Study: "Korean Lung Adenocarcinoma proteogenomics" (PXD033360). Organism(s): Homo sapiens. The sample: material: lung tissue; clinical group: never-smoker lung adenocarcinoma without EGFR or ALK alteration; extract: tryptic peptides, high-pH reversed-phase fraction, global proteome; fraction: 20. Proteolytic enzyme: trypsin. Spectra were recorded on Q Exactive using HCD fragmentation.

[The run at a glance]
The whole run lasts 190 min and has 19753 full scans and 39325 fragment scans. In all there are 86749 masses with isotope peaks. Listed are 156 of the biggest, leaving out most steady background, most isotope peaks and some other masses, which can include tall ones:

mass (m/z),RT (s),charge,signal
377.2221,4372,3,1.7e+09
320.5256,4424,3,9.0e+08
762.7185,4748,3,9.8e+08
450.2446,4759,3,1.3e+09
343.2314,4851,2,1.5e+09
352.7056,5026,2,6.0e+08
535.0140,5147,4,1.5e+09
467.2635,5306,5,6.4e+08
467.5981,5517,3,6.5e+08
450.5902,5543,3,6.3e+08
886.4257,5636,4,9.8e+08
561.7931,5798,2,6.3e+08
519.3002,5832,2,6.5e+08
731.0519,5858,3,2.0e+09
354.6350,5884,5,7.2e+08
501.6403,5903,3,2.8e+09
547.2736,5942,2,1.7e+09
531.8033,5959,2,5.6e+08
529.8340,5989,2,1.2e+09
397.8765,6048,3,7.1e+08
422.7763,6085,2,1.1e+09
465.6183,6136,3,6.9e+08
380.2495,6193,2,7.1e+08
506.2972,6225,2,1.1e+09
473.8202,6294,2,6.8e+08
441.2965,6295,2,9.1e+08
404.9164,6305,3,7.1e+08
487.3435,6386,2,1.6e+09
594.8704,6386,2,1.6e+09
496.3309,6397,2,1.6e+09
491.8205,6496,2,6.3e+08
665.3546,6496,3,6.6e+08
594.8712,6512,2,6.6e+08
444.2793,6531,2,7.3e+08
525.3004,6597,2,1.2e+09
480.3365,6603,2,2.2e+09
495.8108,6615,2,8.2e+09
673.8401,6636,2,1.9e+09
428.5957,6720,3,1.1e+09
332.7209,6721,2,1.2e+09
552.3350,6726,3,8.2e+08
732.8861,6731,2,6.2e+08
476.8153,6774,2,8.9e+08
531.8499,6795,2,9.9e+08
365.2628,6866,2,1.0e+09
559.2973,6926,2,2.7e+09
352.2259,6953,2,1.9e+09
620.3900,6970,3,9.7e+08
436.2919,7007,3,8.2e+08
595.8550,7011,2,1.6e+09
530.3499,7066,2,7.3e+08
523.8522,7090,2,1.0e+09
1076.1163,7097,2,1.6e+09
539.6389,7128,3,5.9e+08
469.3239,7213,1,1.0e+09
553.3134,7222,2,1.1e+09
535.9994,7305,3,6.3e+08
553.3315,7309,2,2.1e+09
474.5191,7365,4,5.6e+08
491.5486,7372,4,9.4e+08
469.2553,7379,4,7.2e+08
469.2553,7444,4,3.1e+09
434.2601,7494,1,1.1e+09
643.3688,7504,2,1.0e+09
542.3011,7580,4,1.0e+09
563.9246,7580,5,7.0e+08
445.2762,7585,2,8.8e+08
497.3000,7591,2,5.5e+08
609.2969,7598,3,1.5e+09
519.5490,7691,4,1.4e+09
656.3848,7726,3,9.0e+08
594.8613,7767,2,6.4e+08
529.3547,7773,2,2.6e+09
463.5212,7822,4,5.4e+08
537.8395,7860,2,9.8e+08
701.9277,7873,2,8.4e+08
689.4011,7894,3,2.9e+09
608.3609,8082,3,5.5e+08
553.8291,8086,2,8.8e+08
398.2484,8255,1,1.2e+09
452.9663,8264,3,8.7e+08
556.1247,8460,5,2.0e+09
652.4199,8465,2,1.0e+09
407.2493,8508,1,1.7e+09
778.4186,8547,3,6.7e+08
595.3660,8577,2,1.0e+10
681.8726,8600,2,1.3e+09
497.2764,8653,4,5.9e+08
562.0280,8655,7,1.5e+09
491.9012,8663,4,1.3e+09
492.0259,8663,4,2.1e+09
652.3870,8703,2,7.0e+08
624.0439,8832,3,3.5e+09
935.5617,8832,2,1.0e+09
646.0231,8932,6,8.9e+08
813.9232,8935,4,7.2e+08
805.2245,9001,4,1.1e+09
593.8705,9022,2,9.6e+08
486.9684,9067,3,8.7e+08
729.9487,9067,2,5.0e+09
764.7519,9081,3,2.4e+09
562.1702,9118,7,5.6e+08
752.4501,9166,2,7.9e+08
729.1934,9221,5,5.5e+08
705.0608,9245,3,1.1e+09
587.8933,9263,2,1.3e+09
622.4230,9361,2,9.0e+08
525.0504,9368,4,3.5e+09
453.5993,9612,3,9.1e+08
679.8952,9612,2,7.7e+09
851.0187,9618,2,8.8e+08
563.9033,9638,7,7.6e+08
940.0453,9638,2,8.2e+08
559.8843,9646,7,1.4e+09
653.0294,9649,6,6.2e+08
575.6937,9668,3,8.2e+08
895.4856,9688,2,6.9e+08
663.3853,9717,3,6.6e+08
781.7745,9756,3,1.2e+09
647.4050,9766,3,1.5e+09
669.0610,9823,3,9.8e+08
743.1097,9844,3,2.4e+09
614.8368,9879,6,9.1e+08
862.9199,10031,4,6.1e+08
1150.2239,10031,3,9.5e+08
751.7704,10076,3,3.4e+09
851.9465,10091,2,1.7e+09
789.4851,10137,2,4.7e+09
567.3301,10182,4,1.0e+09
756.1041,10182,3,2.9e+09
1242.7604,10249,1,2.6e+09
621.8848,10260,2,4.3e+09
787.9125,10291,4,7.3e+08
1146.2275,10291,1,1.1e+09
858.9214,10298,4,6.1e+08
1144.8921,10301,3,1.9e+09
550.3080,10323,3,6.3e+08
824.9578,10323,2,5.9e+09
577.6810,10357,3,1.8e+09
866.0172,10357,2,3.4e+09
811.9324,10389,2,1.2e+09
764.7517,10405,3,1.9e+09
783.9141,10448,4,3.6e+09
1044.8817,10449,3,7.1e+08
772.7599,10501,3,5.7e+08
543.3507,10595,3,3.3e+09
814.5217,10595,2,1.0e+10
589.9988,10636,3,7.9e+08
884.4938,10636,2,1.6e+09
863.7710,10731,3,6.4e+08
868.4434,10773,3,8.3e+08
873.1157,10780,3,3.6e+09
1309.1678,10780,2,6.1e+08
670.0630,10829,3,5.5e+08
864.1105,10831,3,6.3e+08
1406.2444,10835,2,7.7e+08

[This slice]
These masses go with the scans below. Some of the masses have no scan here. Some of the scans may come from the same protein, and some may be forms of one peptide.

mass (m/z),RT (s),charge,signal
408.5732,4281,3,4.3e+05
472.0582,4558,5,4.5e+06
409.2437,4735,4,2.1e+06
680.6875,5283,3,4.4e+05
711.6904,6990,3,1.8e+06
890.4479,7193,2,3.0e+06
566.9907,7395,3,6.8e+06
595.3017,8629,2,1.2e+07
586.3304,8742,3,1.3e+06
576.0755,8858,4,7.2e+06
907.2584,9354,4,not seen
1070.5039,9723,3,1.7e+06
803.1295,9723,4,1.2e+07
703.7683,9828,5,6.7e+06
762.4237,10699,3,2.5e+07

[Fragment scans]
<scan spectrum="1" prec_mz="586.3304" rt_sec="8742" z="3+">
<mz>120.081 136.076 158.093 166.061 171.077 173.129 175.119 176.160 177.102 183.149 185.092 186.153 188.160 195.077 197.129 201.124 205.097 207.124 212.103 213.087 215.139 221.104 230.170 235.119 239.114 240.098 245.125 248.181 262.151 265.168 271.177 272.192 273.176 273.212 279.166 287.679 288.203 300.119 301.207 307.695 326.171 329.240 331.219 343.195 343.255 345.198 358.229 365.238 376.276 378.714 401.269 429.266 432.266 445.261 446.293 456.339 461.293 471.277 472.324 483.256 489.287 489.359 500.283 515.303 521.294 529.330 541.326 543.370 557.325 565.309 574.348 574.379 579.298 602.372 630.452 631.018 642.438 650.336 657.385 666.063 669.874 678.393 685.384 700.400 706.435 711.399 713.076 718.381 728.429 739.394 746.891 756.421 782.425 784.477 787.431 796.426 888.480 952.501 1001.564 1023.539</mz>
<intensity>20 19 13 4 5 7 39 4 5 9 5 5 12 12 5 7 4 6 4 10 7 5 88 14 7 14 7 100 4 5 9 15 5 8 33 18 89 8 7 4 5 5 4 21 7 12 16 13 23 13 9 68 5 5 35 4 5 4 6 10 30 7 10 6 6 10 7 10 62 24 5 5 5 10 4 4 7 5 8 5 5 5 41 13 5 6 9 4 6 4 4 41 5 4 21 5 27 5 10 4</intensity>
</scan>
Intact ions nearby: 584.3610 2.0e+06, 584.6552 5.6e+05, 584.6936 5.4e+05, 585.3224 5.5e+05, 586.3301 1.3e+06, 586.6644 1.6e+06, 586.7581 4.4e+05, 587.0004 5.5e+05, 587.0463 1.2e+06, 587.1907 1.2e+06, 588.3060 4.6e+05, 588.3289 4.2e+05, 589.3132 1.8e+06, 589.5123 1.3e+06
Shortlist:
1) (+229.16)-AGAQQALTSLSPDLR [0.99]
What each peak is: y1 +R (175.119) | y2 +L (288.203) | y4 +PD (500.283) | y6 +LS (700.400) | y7 +S (787.431) | y8 +T (888.480) | y9 +L (1001.564) | b1 +(+229.16)-A (301.207) | b2 +G (358.229) | b3 +A (429.266) | b4 +Q (557.325) | b5 +Q (685.384) | b6 +A (756.421) | y1-17 (158.093) | y2-17 (271.177) | y4-17 (483.256) | b6-17 (739.394) | a1 (273.212) | a3 (401.269) | a4 (529.330) | a5 (657.385) | a6 (728.429) | SPD internal (300.119) | PDL internal (326.171) | intact tag (230.170)

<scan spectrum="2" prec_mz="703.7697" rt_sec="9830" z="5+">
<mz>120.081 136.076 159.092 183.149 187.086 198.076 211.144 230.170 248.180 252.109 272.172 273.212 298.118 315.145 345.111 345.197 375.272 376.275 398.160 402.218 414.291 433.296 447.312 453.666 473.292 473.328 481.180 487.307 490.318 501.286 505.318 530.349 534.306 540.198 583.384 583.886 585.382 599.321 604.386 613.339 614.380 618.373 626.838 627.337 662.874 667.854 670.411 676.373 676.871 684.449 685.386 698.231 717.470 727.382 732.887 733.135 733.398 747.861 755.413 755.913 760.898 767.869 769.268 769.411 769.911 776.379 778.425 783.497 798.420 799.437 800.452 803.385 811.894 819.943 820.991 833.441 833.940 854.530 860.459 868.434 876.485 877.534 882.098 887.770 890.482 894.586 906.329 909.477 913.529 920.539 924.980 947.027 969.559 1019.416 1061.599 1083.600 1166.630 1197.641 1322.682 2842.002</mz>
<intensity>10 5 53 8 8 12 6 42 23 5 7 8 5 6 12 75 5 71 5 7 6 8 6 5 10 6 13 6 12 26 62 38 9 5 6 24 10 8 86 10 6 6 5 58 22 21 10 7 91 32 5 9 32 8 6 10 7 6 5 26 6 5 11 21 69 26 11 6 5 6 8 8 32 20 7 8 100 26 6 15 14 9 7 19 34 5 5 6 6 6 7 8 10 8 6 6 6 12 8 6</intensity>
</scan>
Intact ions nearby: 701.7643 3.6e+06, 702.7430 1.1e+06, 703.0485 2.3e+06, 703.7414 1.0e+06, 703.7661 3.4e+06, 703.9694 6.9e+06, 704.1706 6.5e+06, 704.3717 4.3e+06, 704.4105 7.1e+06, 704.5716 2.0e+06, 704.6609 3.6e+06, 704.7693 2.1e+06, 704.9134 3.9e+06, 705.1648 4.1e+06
Shortlist:
1) (+229.16)-N(+0.98)GVPEALRGEVWQLLAGC(+57.02)HNNDHLVEK(+229.16) [0.99]
What each peak is: y1 +K(+229.16) (376.275) | y2 +E (505.318) | y3 +V (604.386) | y4 +L (717.470) | y5 +H (854.530) | y6 +D (969.559) | y7 +N (1083.600) | y8 +N (1197.641) | y8(2+) (599.321) | y9(2+) +H (667.854) | y11(2+) +GC(+57.02) (776.379) | y12(2+) +A (811.894) | y13(2+) +L (868.434) | y14(2+) +L (924.980) | b1 +(+229.16)-N(+0.98) (345.197) | b2 +G (402.218) | b3 +V (501.286) | b5 +PE (727.382) | b6 +A (798.420) | b8(2+) +LR (534.306) | b10(2+) +GE (627.337) | b11(2+) +V (676.871) | b12(2+) +W (769.911) | b13(2+) +Q (833.940) | b14(2+) +L (890.482) | b15(2+) +L (947.027) | b22(3+) (887.770) | y2-18 (487.307) | y11-17(2+) (767.869) | y12-17(2+) (803.385) | b12-18(2+) (760.898) | a3 (473.292) | HN internal (252.109) | WQ internal (315.145) | HNND internal (481.180) | imm W (159.092) | intact tag (230.170)

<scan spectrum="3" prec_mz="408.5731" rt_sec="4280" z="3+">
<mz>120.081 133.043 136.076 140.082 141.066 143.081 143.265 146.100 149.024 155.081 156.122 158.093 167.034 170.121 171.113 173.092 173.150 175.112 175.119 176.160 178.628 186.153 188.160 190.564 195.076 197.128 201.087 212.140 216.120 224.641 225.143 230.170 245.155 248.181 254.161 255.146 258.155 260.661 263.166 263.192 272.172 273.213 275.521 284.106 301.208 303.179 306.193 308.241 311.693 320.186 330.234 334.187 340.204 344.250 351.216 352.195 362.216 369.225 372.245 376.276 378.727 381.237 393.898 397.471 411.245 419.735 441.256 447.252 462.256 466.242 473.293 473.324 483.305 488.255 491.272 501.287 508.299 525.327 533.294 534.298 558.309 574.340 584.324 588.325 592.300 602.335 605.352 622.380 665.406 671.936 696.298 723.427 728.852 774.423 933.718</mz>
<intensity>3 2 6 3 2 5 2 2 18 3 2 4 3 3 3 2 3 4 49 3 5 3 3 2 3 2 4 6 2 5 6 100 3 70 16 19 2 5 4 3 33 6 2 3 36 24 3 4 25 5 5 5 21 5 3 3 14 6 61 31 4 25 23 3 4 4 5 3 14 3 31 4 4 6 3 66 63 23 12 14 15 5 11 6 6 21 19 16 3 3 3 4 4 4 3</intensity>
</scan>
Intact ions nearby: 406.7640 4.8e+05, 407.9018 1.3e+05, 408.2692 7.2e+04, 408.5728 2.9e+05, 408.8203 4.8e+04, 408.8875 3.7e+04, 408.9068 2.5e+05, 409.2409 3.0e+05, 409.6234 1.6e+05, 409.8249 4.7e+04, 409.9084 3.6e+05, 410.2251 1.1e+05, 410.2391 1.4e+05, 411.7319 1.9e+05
Shortlist:
1) (+229.16)-AAETPPRPR [0.99]
What each peak is: y1 +R (175.119) | y2 +P (272.172) | y4 +PR (525.327) | y4(2+) (263.166) | y5 +P (622.380) | y5(2+) (311.693) | y6 +T (723.427) | y6(2+) (362.216) | y8(2+) +AE (462.256) | b1 +(+229.16)-A (301.208) | b2 +A (372.245) | b3 +E (501.287) | b4 +T (602.335) | y1-17 (158.093) | y2-18 (254.161) | y2-17 (255.146) | y3-17 (411.245) | y4-17 (508.299) | y5-17 (605.352) | y5-17(2+) (303.179) | b4-18 (584.324) | a1 (273.213) | a2 (344.250) | a3 (473.293) | a4 (574.340) | AE-28 internal (173.092) | AE internal (201.087) | PPR internal (351.216) | intact tag (230.170)

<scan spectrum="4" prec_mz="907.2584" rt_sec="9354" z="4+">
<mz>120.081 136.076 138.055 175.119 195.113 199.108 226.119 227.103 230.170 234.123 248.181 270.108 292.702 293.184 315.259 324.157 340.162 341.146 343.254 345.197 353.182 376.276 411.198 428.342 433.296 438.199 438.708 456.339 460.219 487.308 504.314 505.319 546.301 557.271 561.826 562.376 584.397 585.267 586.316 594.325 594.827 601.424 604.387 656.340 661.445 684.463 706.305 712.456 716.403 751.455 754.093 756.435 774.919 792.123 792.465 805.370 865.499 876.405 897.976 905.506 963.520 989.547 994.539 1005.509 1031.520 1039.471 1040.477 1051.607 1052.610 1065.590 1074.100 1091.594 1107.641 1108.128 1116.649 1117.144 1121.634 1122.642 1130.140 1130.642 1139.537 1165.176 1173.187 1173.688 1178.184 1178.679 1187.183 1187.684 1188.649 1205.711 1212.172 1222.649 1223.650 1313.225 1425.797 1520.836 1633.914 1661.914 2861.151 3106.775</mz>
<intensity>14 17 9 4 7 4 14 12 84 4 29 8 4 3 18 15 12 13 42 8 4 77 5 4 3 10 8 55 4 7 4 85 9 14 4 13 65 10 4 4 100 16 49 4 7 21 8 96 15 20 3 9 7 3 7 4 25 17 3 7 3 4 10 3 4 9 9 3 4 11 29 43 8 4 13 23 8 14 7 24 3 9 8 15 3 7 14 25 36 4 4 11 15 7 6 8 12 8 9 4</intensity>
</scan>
Shortlist:
1) (+229.16)-LIQQPQNASM(+15.99)FVNRPALGILPPENFVEK(+229.16) picked at isotope +1 [0.85]
2) (+229.16)-LIQQPQNASMFVNRP(+15.99)ALGILPPENFVEK(+229.16) picked at isotope +1 [0.10]
The fragments leave the site open.
What each peak is, taking the likeliest candidate: y1 +K(+229.16) (376.276) | y2 +E (505.319) | y3 +V (604.387) | y4 +F (751.455) | y5 +N (865.499) | y6 +E (994.539) | y7 +P (1091.594) | y7(2+) (546.301) | y8 +P (1188.649) | y8(2+) (594.827) | b1 +(+229.16)-L (343.254) | b2 +I (456.339) | b3 +Q (584.397) | b4 +Q (712.456) | b7 +PQN (1051.607) | b8 +A (1122.642) | y2-18 (487.308) | y8-17(2+) (586.316) | y17-18(2+) (1052.610) | a1 (315.259) | a2 (428.342) | a4 (684.463) | PP internal (195.113) | PE-28 internal (199.108) | QP internal (226.119) | PE internal (227.103) | PPE internal (324.157) | PQN internal (340.162) | PEN internal (341.146) | PQNA internal (411.198) | PPEN internal (438.199) | PPENF internal (585.267) | imm F (120.081) | intact tag (230.170)

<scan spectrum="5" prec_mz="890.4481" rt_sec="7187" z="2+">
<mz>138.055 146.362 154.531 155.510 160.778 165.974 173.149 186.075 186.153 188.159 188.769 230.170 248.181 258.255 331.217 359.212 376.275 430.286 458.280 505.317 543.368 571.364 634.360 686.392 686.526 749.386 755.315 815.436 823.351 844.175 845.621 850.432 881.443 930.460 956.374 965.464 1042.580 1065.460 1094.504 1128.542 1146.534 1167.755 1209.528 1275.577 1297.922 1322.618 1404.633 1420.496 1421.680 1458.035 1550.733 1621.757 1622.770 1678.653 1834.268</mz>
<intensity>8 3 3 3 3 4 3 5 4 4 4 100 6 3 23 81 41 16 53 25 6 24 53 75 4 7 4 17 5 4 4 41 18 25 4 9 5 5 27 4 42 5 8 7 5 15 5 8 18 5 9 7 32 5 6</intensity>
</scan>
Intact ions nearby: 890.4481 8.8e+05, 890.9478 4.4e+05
Shortlist:
1) (+229.16)-EVLDEDTDEEK(+229.16) [0.99]
What each peak is: y1 +K(+229.16) (376.275) | y2 +E (505.317) | y3 +E (634.360) | y4 +D (749.386) | y5 +T (850.432) | y6 +D (965.464) | y7 +E (1094.504) | y8 +D (1209.528) | y9 +L (1322.618) | y10 +V (1421.680) | b1 +(+229.16)-E (359.212) | b2 +V (458.280) | b3 +L (571.364) | b4 +D (686.392) | b5 +E (815.436) | b6 +D (930.460) | b8 +TD (1146.534) | b9 +E (1275.577) | a1 (331.217) | a2 (430.286) | a3 (543.368) | precursor-18(2+) (881.443) | intact tag (230.170)

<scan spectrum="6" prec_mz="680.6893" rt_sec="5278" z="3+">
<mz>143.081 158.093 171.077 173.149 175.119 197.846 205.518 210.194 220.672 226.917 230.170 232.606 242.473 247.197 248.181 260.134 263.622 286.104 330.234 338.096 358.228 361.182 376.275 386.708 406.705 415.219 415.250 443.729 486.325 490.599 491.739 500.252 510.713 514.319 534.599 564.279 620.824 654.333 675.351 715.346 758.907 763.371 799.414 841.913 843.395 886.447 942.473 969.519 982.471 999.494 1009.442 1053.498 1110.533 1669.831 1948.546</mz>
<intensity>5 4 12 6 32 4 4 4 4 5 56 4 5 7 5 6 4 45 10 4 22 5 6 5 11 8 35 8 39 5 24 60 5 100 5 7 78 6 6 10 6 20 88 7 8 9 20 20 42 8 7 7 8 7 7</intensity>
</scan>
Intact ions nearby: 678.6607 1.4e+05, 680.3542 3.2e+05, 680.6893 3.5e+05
Shortlist: unknown

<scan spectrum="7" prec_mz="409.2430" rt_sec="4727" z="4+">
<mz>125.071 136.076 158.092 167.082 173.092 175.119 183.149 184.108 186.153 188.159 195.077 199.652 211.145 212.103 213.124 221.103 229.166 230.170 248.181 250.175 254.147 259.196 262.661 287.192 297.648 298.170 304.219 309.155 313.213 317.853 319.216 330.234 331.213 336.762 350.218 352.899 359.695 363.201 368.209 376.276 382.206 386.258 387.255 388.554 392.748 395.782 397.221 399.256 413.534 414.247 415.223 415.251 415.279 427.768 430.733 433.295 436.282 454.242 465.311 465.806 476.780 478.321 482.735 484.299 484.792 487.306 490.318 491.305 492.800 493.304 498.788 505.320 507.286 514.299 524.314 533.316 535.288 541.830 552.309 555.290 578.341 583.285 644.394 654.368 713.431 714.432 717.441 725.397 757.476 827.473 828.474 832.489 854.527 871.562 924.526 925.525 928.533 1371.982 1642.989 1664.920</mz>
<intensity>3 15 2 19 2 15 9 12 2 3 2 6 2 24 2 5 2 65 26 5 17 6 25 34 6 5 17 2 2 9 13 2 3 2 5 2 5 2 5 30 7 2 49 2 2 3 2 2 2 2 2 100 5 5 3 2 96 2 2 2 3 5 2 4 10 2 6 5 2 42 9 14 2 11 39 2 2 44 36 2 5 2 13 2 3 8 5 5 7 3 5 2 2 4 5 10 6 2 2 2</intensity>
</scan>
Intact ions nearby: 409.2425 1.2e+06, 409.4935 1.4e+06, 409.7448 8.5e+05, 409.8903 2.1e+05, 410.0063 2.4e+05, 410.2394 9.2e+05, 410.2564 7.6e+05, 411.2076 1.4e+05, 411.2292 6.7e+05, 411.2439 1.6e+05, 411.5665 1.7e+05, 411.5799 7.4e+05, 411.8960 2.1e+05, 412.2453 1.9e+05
Shortlist:
1) (+229.16)-GQHPNPLREK(+229.16) [0.99]
What each peak is: y1 +K(+229.16) (376.276) | y2 +E (505.320) | y3(2+) +R (331.213) | y5 +PL (871.562) | y5(2+) (436.282) | y6(2+) +N (493.304) | y7(2+) +P (541.830) | b1 +(+229.16)-G (287.192) | b2 +Q (415.251) | b3 +H (552.309) | b5(2+) +PN (382.206) | b6(2+) +P (430.733) | y2-18 (487.306) | y3-17 (644.394) | y4-17 (757.476) | y5-17 (854.527) | y5-17(2+) (427.768) | y6-18(2+) (484.299) | y6-17(2+) (484.792) | y7-17(2+) (533.316) | b3-17 (535.288) | a1 (259.196) | a2 (387.255) | a3 (524.314) | PL-28 internal (183.149) | PN-28 internal (184.108) | PL internal (211.145) | PN internal (212.103) | PNP internal (309.155) | PNPLR internal (578.341) | intact tag (230.170)

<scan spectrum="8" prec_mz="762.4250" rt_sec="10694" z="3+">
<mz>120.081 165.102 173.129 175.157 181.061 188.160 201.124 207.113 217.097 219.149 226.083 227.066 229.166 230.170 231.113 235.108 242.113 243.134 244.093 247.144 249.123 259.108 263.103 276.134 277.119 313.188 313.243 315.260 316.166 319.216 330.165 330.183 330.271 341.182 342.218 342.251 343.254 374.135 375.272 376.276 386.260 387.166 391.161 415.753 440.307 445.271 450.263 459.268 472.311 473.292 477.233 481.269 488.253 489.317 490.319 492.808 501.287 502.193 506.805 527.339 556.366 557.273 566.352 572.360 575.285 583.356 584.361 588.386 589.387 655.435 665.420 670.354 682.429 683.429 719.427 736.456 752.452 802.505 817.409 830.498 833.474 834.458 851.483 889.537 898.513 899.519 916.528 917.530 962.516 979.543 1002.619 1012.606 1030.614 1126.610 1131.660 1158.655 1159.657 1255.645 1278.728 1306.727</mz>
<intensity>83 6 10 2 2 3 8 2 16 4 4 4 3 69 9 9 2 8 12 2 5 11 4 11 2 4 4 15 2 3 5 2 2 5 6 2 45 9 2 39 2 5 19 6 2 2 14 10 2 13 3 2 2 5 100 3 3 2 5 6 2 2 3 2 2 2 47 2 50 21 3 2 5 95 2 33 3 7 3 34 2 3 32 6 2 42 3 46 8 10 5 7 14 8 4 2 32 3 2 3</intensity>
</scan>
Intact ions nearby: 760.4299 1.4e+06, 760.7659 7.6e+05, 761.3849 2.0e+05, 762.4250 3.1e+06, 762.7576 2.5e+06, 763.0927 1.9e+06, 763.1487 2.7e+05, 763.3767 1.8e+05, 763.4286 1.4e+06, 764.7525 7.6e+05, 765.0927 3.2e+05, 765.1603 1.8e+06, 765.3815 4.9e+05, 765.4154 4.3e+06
Shortlist:
1) (+229.16)-LPSGVFSLEFQDFVNK(+229.16) [0.99]
What each peak is: y1 +K(+229.16) (376.276) | y2 +N (490.319) | y3 +V (589.387) | y4 +F (736.456) | y5 +D (851.483) | y6 +Q (979.543) | y7 +F (1126.610) | y8 +E (1255.645) | b1 +(+229.16)-L (343.254) | b2 +P (440.307) | b3 +S (527.339) | b4 +G (584.361) | b5 +V (683.429) | b6 +F (830.498) | b7 +S (917.530) | b8 +L (1030.614) | b9 +E (1159.657) | b10 +F (1306.727) | y2-18 (472.311) | y2-17 (473.292) | y3-17 (572.360) | y4-17 (719.427) | y5-18 (833.474) | y5-17 (834.458) | y6-17 (962.516) | y6-18(2+) (481.269) | b4-18 (566.352) | b5-18 (665.420) | b7-18 (899.519) | b8-18 (1012.606) | a1 (315.260) | a4 (556.366) | a5 (655.435) | a6 (802.505) | a7 (889.537) | a8 (1002.619) | a9 (1131.660) | a10 (1278.728) | SL-28 internal (173.129) | SL internal (201.124) | FS-28 internal (207.113) | FS-18 internal (217.097) | VF-28 internal (219.149) | FS internal (235.108) | PSG internal (242.113) | LE internal (243.134) | QD internal (244.093) | VF internal (247.144) | EF-28 internal (249.123) | EF-18 internal (259.108) | DF internal (263.103) | FQ internal (276.134) | EF internal (277.119) | SLE internal (330.165) | PSGV internal (341.182) | FQD internal (391.161) | FSLE internal (477.233) | PSGVF internal (488.253) | PSGVFS internal (575.285) | imm F (120.081) | intact tag (230.170)

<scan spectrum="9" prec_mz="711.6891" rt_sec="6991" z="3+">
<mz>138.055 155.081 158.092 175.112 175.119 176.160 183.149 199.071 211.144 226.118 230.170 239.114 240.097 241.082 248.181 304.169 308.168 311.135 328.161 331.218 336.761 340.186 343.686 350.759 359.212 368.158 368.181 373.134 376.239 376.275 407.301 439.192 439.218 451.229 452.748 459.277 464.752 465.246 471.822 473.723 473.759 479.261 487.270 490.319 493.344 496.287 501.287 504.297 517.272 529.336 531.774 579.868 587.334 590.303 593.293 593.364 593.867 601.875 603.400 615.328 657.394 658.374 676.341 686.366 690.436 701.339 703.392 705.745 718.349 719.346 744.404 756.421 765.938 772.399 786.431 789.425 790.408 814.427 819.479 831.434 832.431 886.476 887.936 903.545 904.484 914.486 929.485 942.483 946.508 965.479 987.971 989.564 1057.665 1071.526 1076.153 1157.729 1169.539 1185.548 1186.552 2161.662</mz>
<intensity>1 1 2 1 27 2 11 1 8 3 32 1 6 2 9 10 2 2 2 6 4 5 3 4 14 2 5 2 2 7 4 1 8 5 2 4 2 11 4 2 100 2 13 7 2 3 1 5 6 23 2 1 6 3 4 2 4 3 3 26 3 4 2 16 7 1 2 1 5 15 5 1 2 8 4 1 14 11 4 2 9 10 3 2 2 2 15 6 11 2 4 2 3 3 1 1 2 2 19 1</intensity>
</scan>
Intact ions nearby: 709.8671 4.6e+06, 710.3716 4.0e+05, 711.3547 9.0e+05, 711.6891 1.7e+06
Shortlist:
1) (+229.16)-EQQAQQEDPIERFER picked at isotope +1 [0.99]
What each peak is: y1 +R (175.119) | y3 +FE (451.229) | y3(2+) (226.118) | y4(2+) +R (304.169) | y7 +PIE (946.508) | y7(2+) (473.759) | b1 +(+229.16)-E (359.212) | b2 +Q (487.270) | b3 +Q (615.328) | b4 +A (686.366) | b5 +Q (814.427) | b6 +Q (942.483) | b7 +E (1071.526) | b8 +D (1186.552) | y1-17 (158.092) | y4-17 (590.303) | y5-17 (719.346) | y6-17 (832.431) | y7-17 (929.485) | y7-18(2+) (464.752) | y7-17(2+) (465.246) | a1 (331.218) | a2 (459.277) | a3 (587.334) | a4 (658.374) | a5 (786.431) | a6 (914.486) | PI-28 internal (183.149) | PI internal (211.144) | QQA internal (328.161) | PIE internal (340.186) | QED internal (373.134) | PIER internal (496.287) | PIERFE internal (772.399) | intact tag (230.170)

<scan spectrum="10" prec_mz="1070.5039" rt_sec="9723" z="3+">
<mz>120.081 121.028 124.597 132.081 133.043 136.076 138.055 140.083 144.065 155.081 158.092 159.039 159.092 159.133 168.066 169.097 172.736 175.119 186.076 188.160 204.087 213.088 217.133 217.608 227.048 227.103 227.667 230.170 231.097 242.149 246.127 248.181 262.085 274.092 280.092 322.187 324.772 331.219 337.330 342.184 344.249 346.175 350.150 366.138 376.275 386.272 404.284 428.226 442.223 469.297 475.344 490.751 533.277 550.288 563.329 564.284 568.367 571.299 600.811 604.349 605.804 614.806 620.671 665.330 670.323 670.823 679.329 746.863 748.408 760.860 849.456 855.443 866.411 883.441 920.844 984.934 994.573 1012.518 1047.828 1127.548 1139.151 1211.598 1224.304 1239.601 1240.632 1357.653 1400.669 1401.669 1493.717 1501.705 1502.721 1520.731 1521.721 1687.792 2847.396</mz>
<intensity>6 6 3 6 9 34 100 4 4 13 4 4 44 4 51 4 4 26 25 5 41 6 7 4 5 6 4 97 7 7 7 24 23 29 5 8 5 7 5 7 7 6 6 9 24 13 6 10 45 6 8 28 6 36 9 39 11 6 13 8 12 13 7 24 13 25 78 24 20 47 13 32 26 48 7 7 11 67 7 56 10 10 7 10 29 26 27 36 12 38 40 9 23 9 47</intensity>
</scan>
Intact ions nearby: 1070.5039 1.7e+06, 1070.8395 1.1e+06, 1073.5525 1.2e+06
Shortlist:
1) (+229.16)-RHC(+57.02)AEPFTEYWTC(+57.02)IDYTGQQLFR picked at isotope +2 [0.99]
What each peak is: y1 +R (175.119) | y2 +F (322.187) | y4 +QL (563.329) | y6 +GQ (748.408) | y7 +T (849.456) | y8 +Y (1012.518) | y10 +ID (1240.632) | y11 +C(+57.02) (1400.669) | y12 +T (1501.705) | y13 +W (1687.792) | b1 +(+229.16)-R (386.272) | b3(2+) +HC(+57.02) (342.184) | b5 +AE (883.441) | b5(2+) (442.223) | b6(2+) +P (490.751) | b7(2+) +F (564.284) | b8(2+) +T (614.806) | b9 +E (1357.653) | b9(2+) (679.329) | b10(2+) +Y (760.860) | y1-17 (158.092) | b5-17 (866.411) | b8-18(2+) (605.804) | b9-18(2+) (670.323) | b9-17(2+) (670.823) | a5 (855.443) | TE-18 internal (213.088) | EP internal (227.103) | TE internal (231.097) | QL internal (242.149) | TC(+57.02) internal (262.085) | PFT internal (346.175) | YW internal (350.150) | imm F (120.081) | imm C(cam) (133.043) | imm Y (136.076) | imm W (159.092) | intact tag (230.170) | y11 iso1 (1401.669) | y12 iso1 (1502.721)

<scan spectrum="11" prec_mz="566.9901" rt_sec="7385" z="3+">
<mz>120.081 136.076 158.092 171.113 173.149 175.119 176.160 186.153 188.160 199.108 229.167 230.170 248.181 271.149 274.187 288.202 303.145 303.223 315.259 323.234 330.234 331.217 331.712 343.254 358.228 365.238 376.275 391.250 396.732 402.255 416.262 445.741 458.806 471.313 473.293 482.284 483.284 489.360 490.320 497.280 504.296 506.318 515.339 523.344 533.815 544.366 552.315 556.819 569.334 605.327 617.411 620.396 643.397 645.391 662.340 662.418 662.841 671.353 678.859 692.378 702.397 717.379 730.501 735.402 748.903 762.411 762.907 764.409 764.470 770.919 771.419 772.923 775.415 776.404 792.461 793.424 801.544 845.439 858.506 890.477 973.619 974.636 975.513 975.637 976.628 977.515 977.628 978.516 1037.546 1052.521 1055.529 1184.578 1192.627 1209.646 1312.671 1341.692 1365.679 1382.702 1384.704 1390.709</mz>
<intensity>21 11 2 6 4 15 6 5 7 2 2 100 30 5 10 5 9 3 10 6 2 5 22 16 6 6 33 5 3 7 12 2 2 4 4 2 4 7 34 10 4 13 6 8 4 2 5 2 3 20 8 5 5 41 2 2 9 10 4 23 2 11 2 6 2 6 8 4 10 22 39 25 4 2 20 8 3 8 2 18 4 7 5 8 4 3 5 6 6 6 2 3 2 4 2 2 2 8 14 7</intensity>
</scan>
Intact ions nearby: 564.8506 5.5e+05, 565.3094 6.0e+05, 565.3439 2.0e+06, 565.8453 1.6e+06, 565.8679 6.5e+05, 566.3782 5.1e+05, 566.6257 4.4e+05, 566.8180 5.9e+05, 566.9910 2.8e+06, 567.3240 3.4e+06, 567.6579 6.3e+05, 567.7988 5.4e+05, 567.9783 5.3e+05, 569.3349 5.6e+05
Shortlist:
1) (+229.16)-LYRFPTSDNK(+229.16) [0.99]
What each peak is: y1 +K(+229.16) (376.275) | y2 +N (490.320) | y4 +SD (692.378) | y5 +T (793.424) | y6 +P (890.477) | y6(2+) (445.741) | y7 +F (1037.546) | y9(2+) +YR (678.859) | b1 +(+229.16)-L (343.254) | b2 +Y (506.318) | b3 +R (662.418) | b3(2+) (331.712) | b6(2+) +FPT (504.296) | b8 +SD (1209.646) | b8(2+) (605.327) | y2-17 (473.293) | y5-18 (775.415) | y5-17 (776.404) | b3-17 (645.391) | b4-17 (792.461) | b4-17(2+) (396.732) | b8-17 (1192.627) | a1 (315.259) | imm F (120.081) | imm Y (136.076) | intact tag (230.170)
Probably co-isolated: (+229.16)-TAIGALK(+229.16) (2+), giving b2 (402.255) | y2 (489.360) | b3 (515.339) | b5 (643.397) | y5 (730.501) | y6 (801.544)

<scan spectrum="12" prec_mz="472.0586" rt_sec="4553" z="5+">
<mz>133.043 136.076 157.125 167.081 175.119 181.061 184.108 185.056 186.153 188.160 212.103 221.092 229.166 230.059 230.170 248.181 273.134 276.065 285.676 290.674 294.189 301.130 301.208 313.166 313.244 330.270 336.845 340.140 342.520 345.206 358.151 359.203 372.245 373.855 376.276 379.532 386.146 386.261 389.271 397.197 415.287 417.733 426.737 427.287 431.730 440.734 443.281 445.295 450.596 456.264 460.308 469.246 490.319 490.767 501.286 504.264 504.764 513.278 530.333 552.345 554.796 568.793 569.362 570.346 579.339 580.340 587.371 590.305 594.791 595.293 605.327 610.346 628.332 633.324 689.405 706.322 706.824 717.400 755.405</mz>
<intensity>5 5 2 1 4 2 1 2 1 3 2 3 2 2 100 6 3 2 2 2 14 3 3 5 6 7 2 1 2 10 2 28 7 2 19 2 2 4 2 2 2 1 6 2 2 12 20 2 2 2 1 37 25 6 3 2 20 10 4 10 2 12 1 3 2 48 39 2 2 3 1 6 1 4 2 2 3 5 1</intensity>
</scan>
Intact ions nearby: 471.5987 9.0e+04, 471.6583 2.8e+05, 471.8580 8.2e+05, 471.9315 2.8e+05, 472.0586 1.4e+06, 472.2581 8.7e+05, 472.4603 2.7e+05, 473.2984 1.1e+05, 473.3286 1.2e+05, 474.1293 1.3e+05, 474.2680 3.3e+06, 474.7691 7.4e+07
Shortlist:
1) (+229.16)-AAAHHYGAQC(+57.02)DK(+229.16)PNK(+229.16) picked at isotope +1 [0.99]
What each peak is: y1 +K(+229.16) (376.276) | y2 +N (490.319) | y3 +P (587.371) | y3(2+) (294.189) | y5(2+) +DK(+229.16) (530.333) | y6(2+) +C(+57.02) (610.346) | b1 +(+229.16)-A (301.208) | b2 +A (372.245) | b3 +A (443.281) | b4 +H (580.340) | b4(2+) (290.674) | b5 +H (717.400) | b5(2+) (359.203) | b6(2+) +Y (440.734) | b7(2+) +G (469.246) | b7(3+) (313.166) | b8(2+) +A (504.764) | b8(3+) (336.845) | b9(2+) +Q (568.793) | b9(3+) (379.532) | b11(2+) +C(+57.02)D (706.322) | b12(3+) +K(+229.16) (590.305) | y3-18 (569.362) | y3-17 (570.346) | y3-17(2+) (285.676) | b6-18(2+) (431.730) | a3 (415.287) | a4 (552.345) | a5 (689.405) | PN-28 internal (184.108) | PN internal (212.103) | YG internal (221.092) | HY-28 internal (273.134) | C(+57.02)D internal (276.065) | HY internal (301.130) | HYG internal (358.151) | C(+57.02)DK(+229.16) internal (633.324) | imm C(cam) (133.043) | imm Y (136.076) | intact tag (230.170) | b11(2+) iso1 (706.824)

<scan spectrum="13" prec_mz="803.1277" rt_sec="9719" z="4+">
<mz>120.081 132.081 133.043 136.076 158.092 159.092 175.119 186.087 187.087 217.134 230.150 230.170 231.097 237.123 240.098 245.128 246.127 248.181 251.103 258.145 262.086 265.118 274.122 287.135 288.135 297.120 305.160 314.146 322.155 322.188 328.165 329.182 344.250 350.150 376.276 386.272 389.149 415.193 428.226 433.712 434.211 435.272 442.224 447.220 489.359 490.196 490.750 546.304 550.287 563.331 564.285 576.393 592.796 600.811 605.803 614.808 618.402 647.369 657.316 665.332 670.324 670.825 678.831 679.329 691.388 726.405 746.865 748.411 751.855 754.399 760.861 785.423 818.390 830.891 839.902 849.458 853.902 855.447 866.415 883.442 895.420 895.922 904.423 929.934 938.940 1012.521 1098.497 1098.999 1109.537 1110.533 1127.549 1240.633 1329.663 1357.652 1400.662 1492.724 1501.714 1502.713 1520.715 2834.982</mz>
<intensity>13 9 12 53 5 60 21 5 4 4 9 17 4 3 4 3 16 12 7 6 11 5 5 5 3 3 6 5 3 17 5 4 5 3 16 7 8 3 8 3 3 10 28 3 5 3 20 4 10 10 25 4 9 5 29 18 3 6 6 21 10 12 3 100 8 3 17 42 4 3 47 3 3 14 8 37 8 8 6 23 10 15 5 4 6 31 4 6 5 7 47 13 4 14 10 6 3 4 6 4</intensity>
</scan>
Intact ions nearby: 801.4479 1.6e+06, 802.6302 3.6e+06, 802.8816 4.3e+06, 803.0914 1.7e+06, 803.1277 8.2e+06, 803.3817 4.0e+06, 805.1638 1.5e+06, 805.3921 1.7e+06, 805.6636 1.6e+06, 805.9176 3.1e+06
Shortlist:
1) (+229.16)-RHC(+57.02)AEPFTEYWTC(+57.02)IDYTGQQLFR picked at isotope +2 [0.99]
What each peak is: y1 +R (175.119) | y2 +F (322.188) | y3 +L (435.272) | y4 +Q (563.331) | y5 +Q (691.388) | y6 +G (748.411) | y7 +T (849.458) | y8 +Y (1012.521) | y10 +ID (1240.633) | y11 +C(+57.02) (1400.662) | y12 +T (1501.714) | b1 +(+229.16)-R (386.272) | b4 +HC(+57.02)A (754.399) | b5 +E (883.442) | b5(2+) (442.224) | b6(2+) +P (490.750) | b7(2+) +F (564.285) | b8(2+) +T (614.808) | b9 +E (1357.652) | b9(2+) (679.329) | b10 +Y (1520.715) | b10(2+) (760.861) | b11(2+) +W (853.902) | b12(2+) +T (904.423) | b15(2+) +C(+57.02)ID (1098.497) | y1-17 (158.092) | y2-17 (305.160) | y4-17 (546.304) | b5-17 (866.415) | b5-17(2+) (433.712) | b7-17 (1110.533) | b8-18(2+) (605.803) | b9-18(2+) (670.324) | b10-18 (1502.713) | b10-18(2+) (751.855) | b12-18(2+) (895.420) | a4 (726.405) | a5 (855.447) | a9 (1329.663) | a10 (1492.724) | GQ internal (186.087) | PF-28 internal (217.134) | TE internal (231.097) | YT-28 internal (237.123) | PF internal (245.128) | C(+57.02)I-28 internal (246.127) | TC(+57.02) internal (262.086) | YT internal (265.118) | C(+57.02)I internal (274.122) | TGQ internal (287.135) | WT internal (288.135) | GQQ internal (314.146) | YW-28 internal (322.155) | YW internal (350.150) | C(+57.02)ID internal (389.149) | TGQQ internal (415.193) | TC(+57.02)ID internal (490.196) | imm F (120.081) | imm C(cam) (133.043) | imm Y (136.076) | imm W (159.092) | intact tag (230.170) | b5-17(2+) iso1 (434.211) | b9-18(2+) iso1 (670.825) | b12-18(2+) iso1 (895.922) | b15(2+) iso1 (1098.999)

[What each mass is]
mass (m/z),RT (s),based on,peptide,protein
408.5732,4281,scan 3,(+229.16)-AAETPPRPR,MAP2K1
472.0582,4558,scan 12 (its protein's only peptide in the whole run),(+229.16)-AAAHHYGAQC(+57.02)DK(+229.16)PNK(+229.16) picked at isotope +1,NDUFA8 (rests on one peptide)
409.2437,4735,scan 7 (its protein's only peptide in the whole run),(+229.16)-GQHPNPLREK(+229.16),PAFAH1B3 (rests on one peptide)
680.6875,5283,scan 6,unknown,-
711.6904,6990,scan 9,(+229.16)-EQQAQQEDPIERFER picked at isotope +1,RABGAP1
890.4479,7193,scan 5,(+229.16)-EVLDEDTDEEK(+229.16),RABGAP1
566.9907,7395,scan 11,(+229.16)-LYRFPTSDNK(+229.16),INPP4B
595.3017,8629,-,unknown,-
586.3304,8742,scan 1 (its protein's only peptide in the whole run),(+229.16)-AGAQQALTSLSPDLR,XYLB (rests on one peptide)
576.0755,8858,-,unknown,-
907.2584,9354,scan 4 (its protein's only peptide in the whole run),(+229.16)-LIQQPQNASM(+15.99)FVNRPALGILPPENFVEK(+229.16) picked at isotope +1 (site uncertain),ABAT (rests on one peptide)
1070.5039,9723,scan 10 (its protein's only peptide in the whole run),(+229.16)-RHC(+57.02)AEPFTEYWTC(+57.02)IDYTGQQLFR picked at isotope +2,NDUFA8 (rests on one peptide)
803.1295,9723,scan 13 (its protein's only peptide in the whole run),(+229.16)-RHC(+57.02)AEPFTEYWTC(+57.02)IDYTGQQLFR picked at isotope +2,NDUFA8 (rests on one peptide)
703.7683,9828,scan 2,(+229.16)-N(+0.98)GVPEALRGEVWQLLAGC(+57.02)HNNDHLVEK(+229.16),RABGAP1
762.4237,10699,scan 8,(+229.16)-LPSGVFSLEFQDFVNK(+229.16),MAP2K1

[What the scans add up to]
- Scans 2, 5 and 9: 3 peptides of Rab GTPase-activating protein 1 (RABGAP1, Q9Y3P9). These scans cover residues 565-591, 826-840 and 990-1000 of its 1069 residues.
- Scans 3 and 8: 2 peptides of Dual specificity mitogen-activated protein kinase kinase 1 (MAP2K1, Q02750). These scans cover residues 283-291 and 325-340 of its 393 residues.
- Scans 10, 12 and 13: 2 peptides of NADH dehydrogenase [ubiquinone] 1 alpha subcomplex subunit 8 (NDUFA8, P51970). These scans cover residues 27-41 and 76-98 of its 172 residues.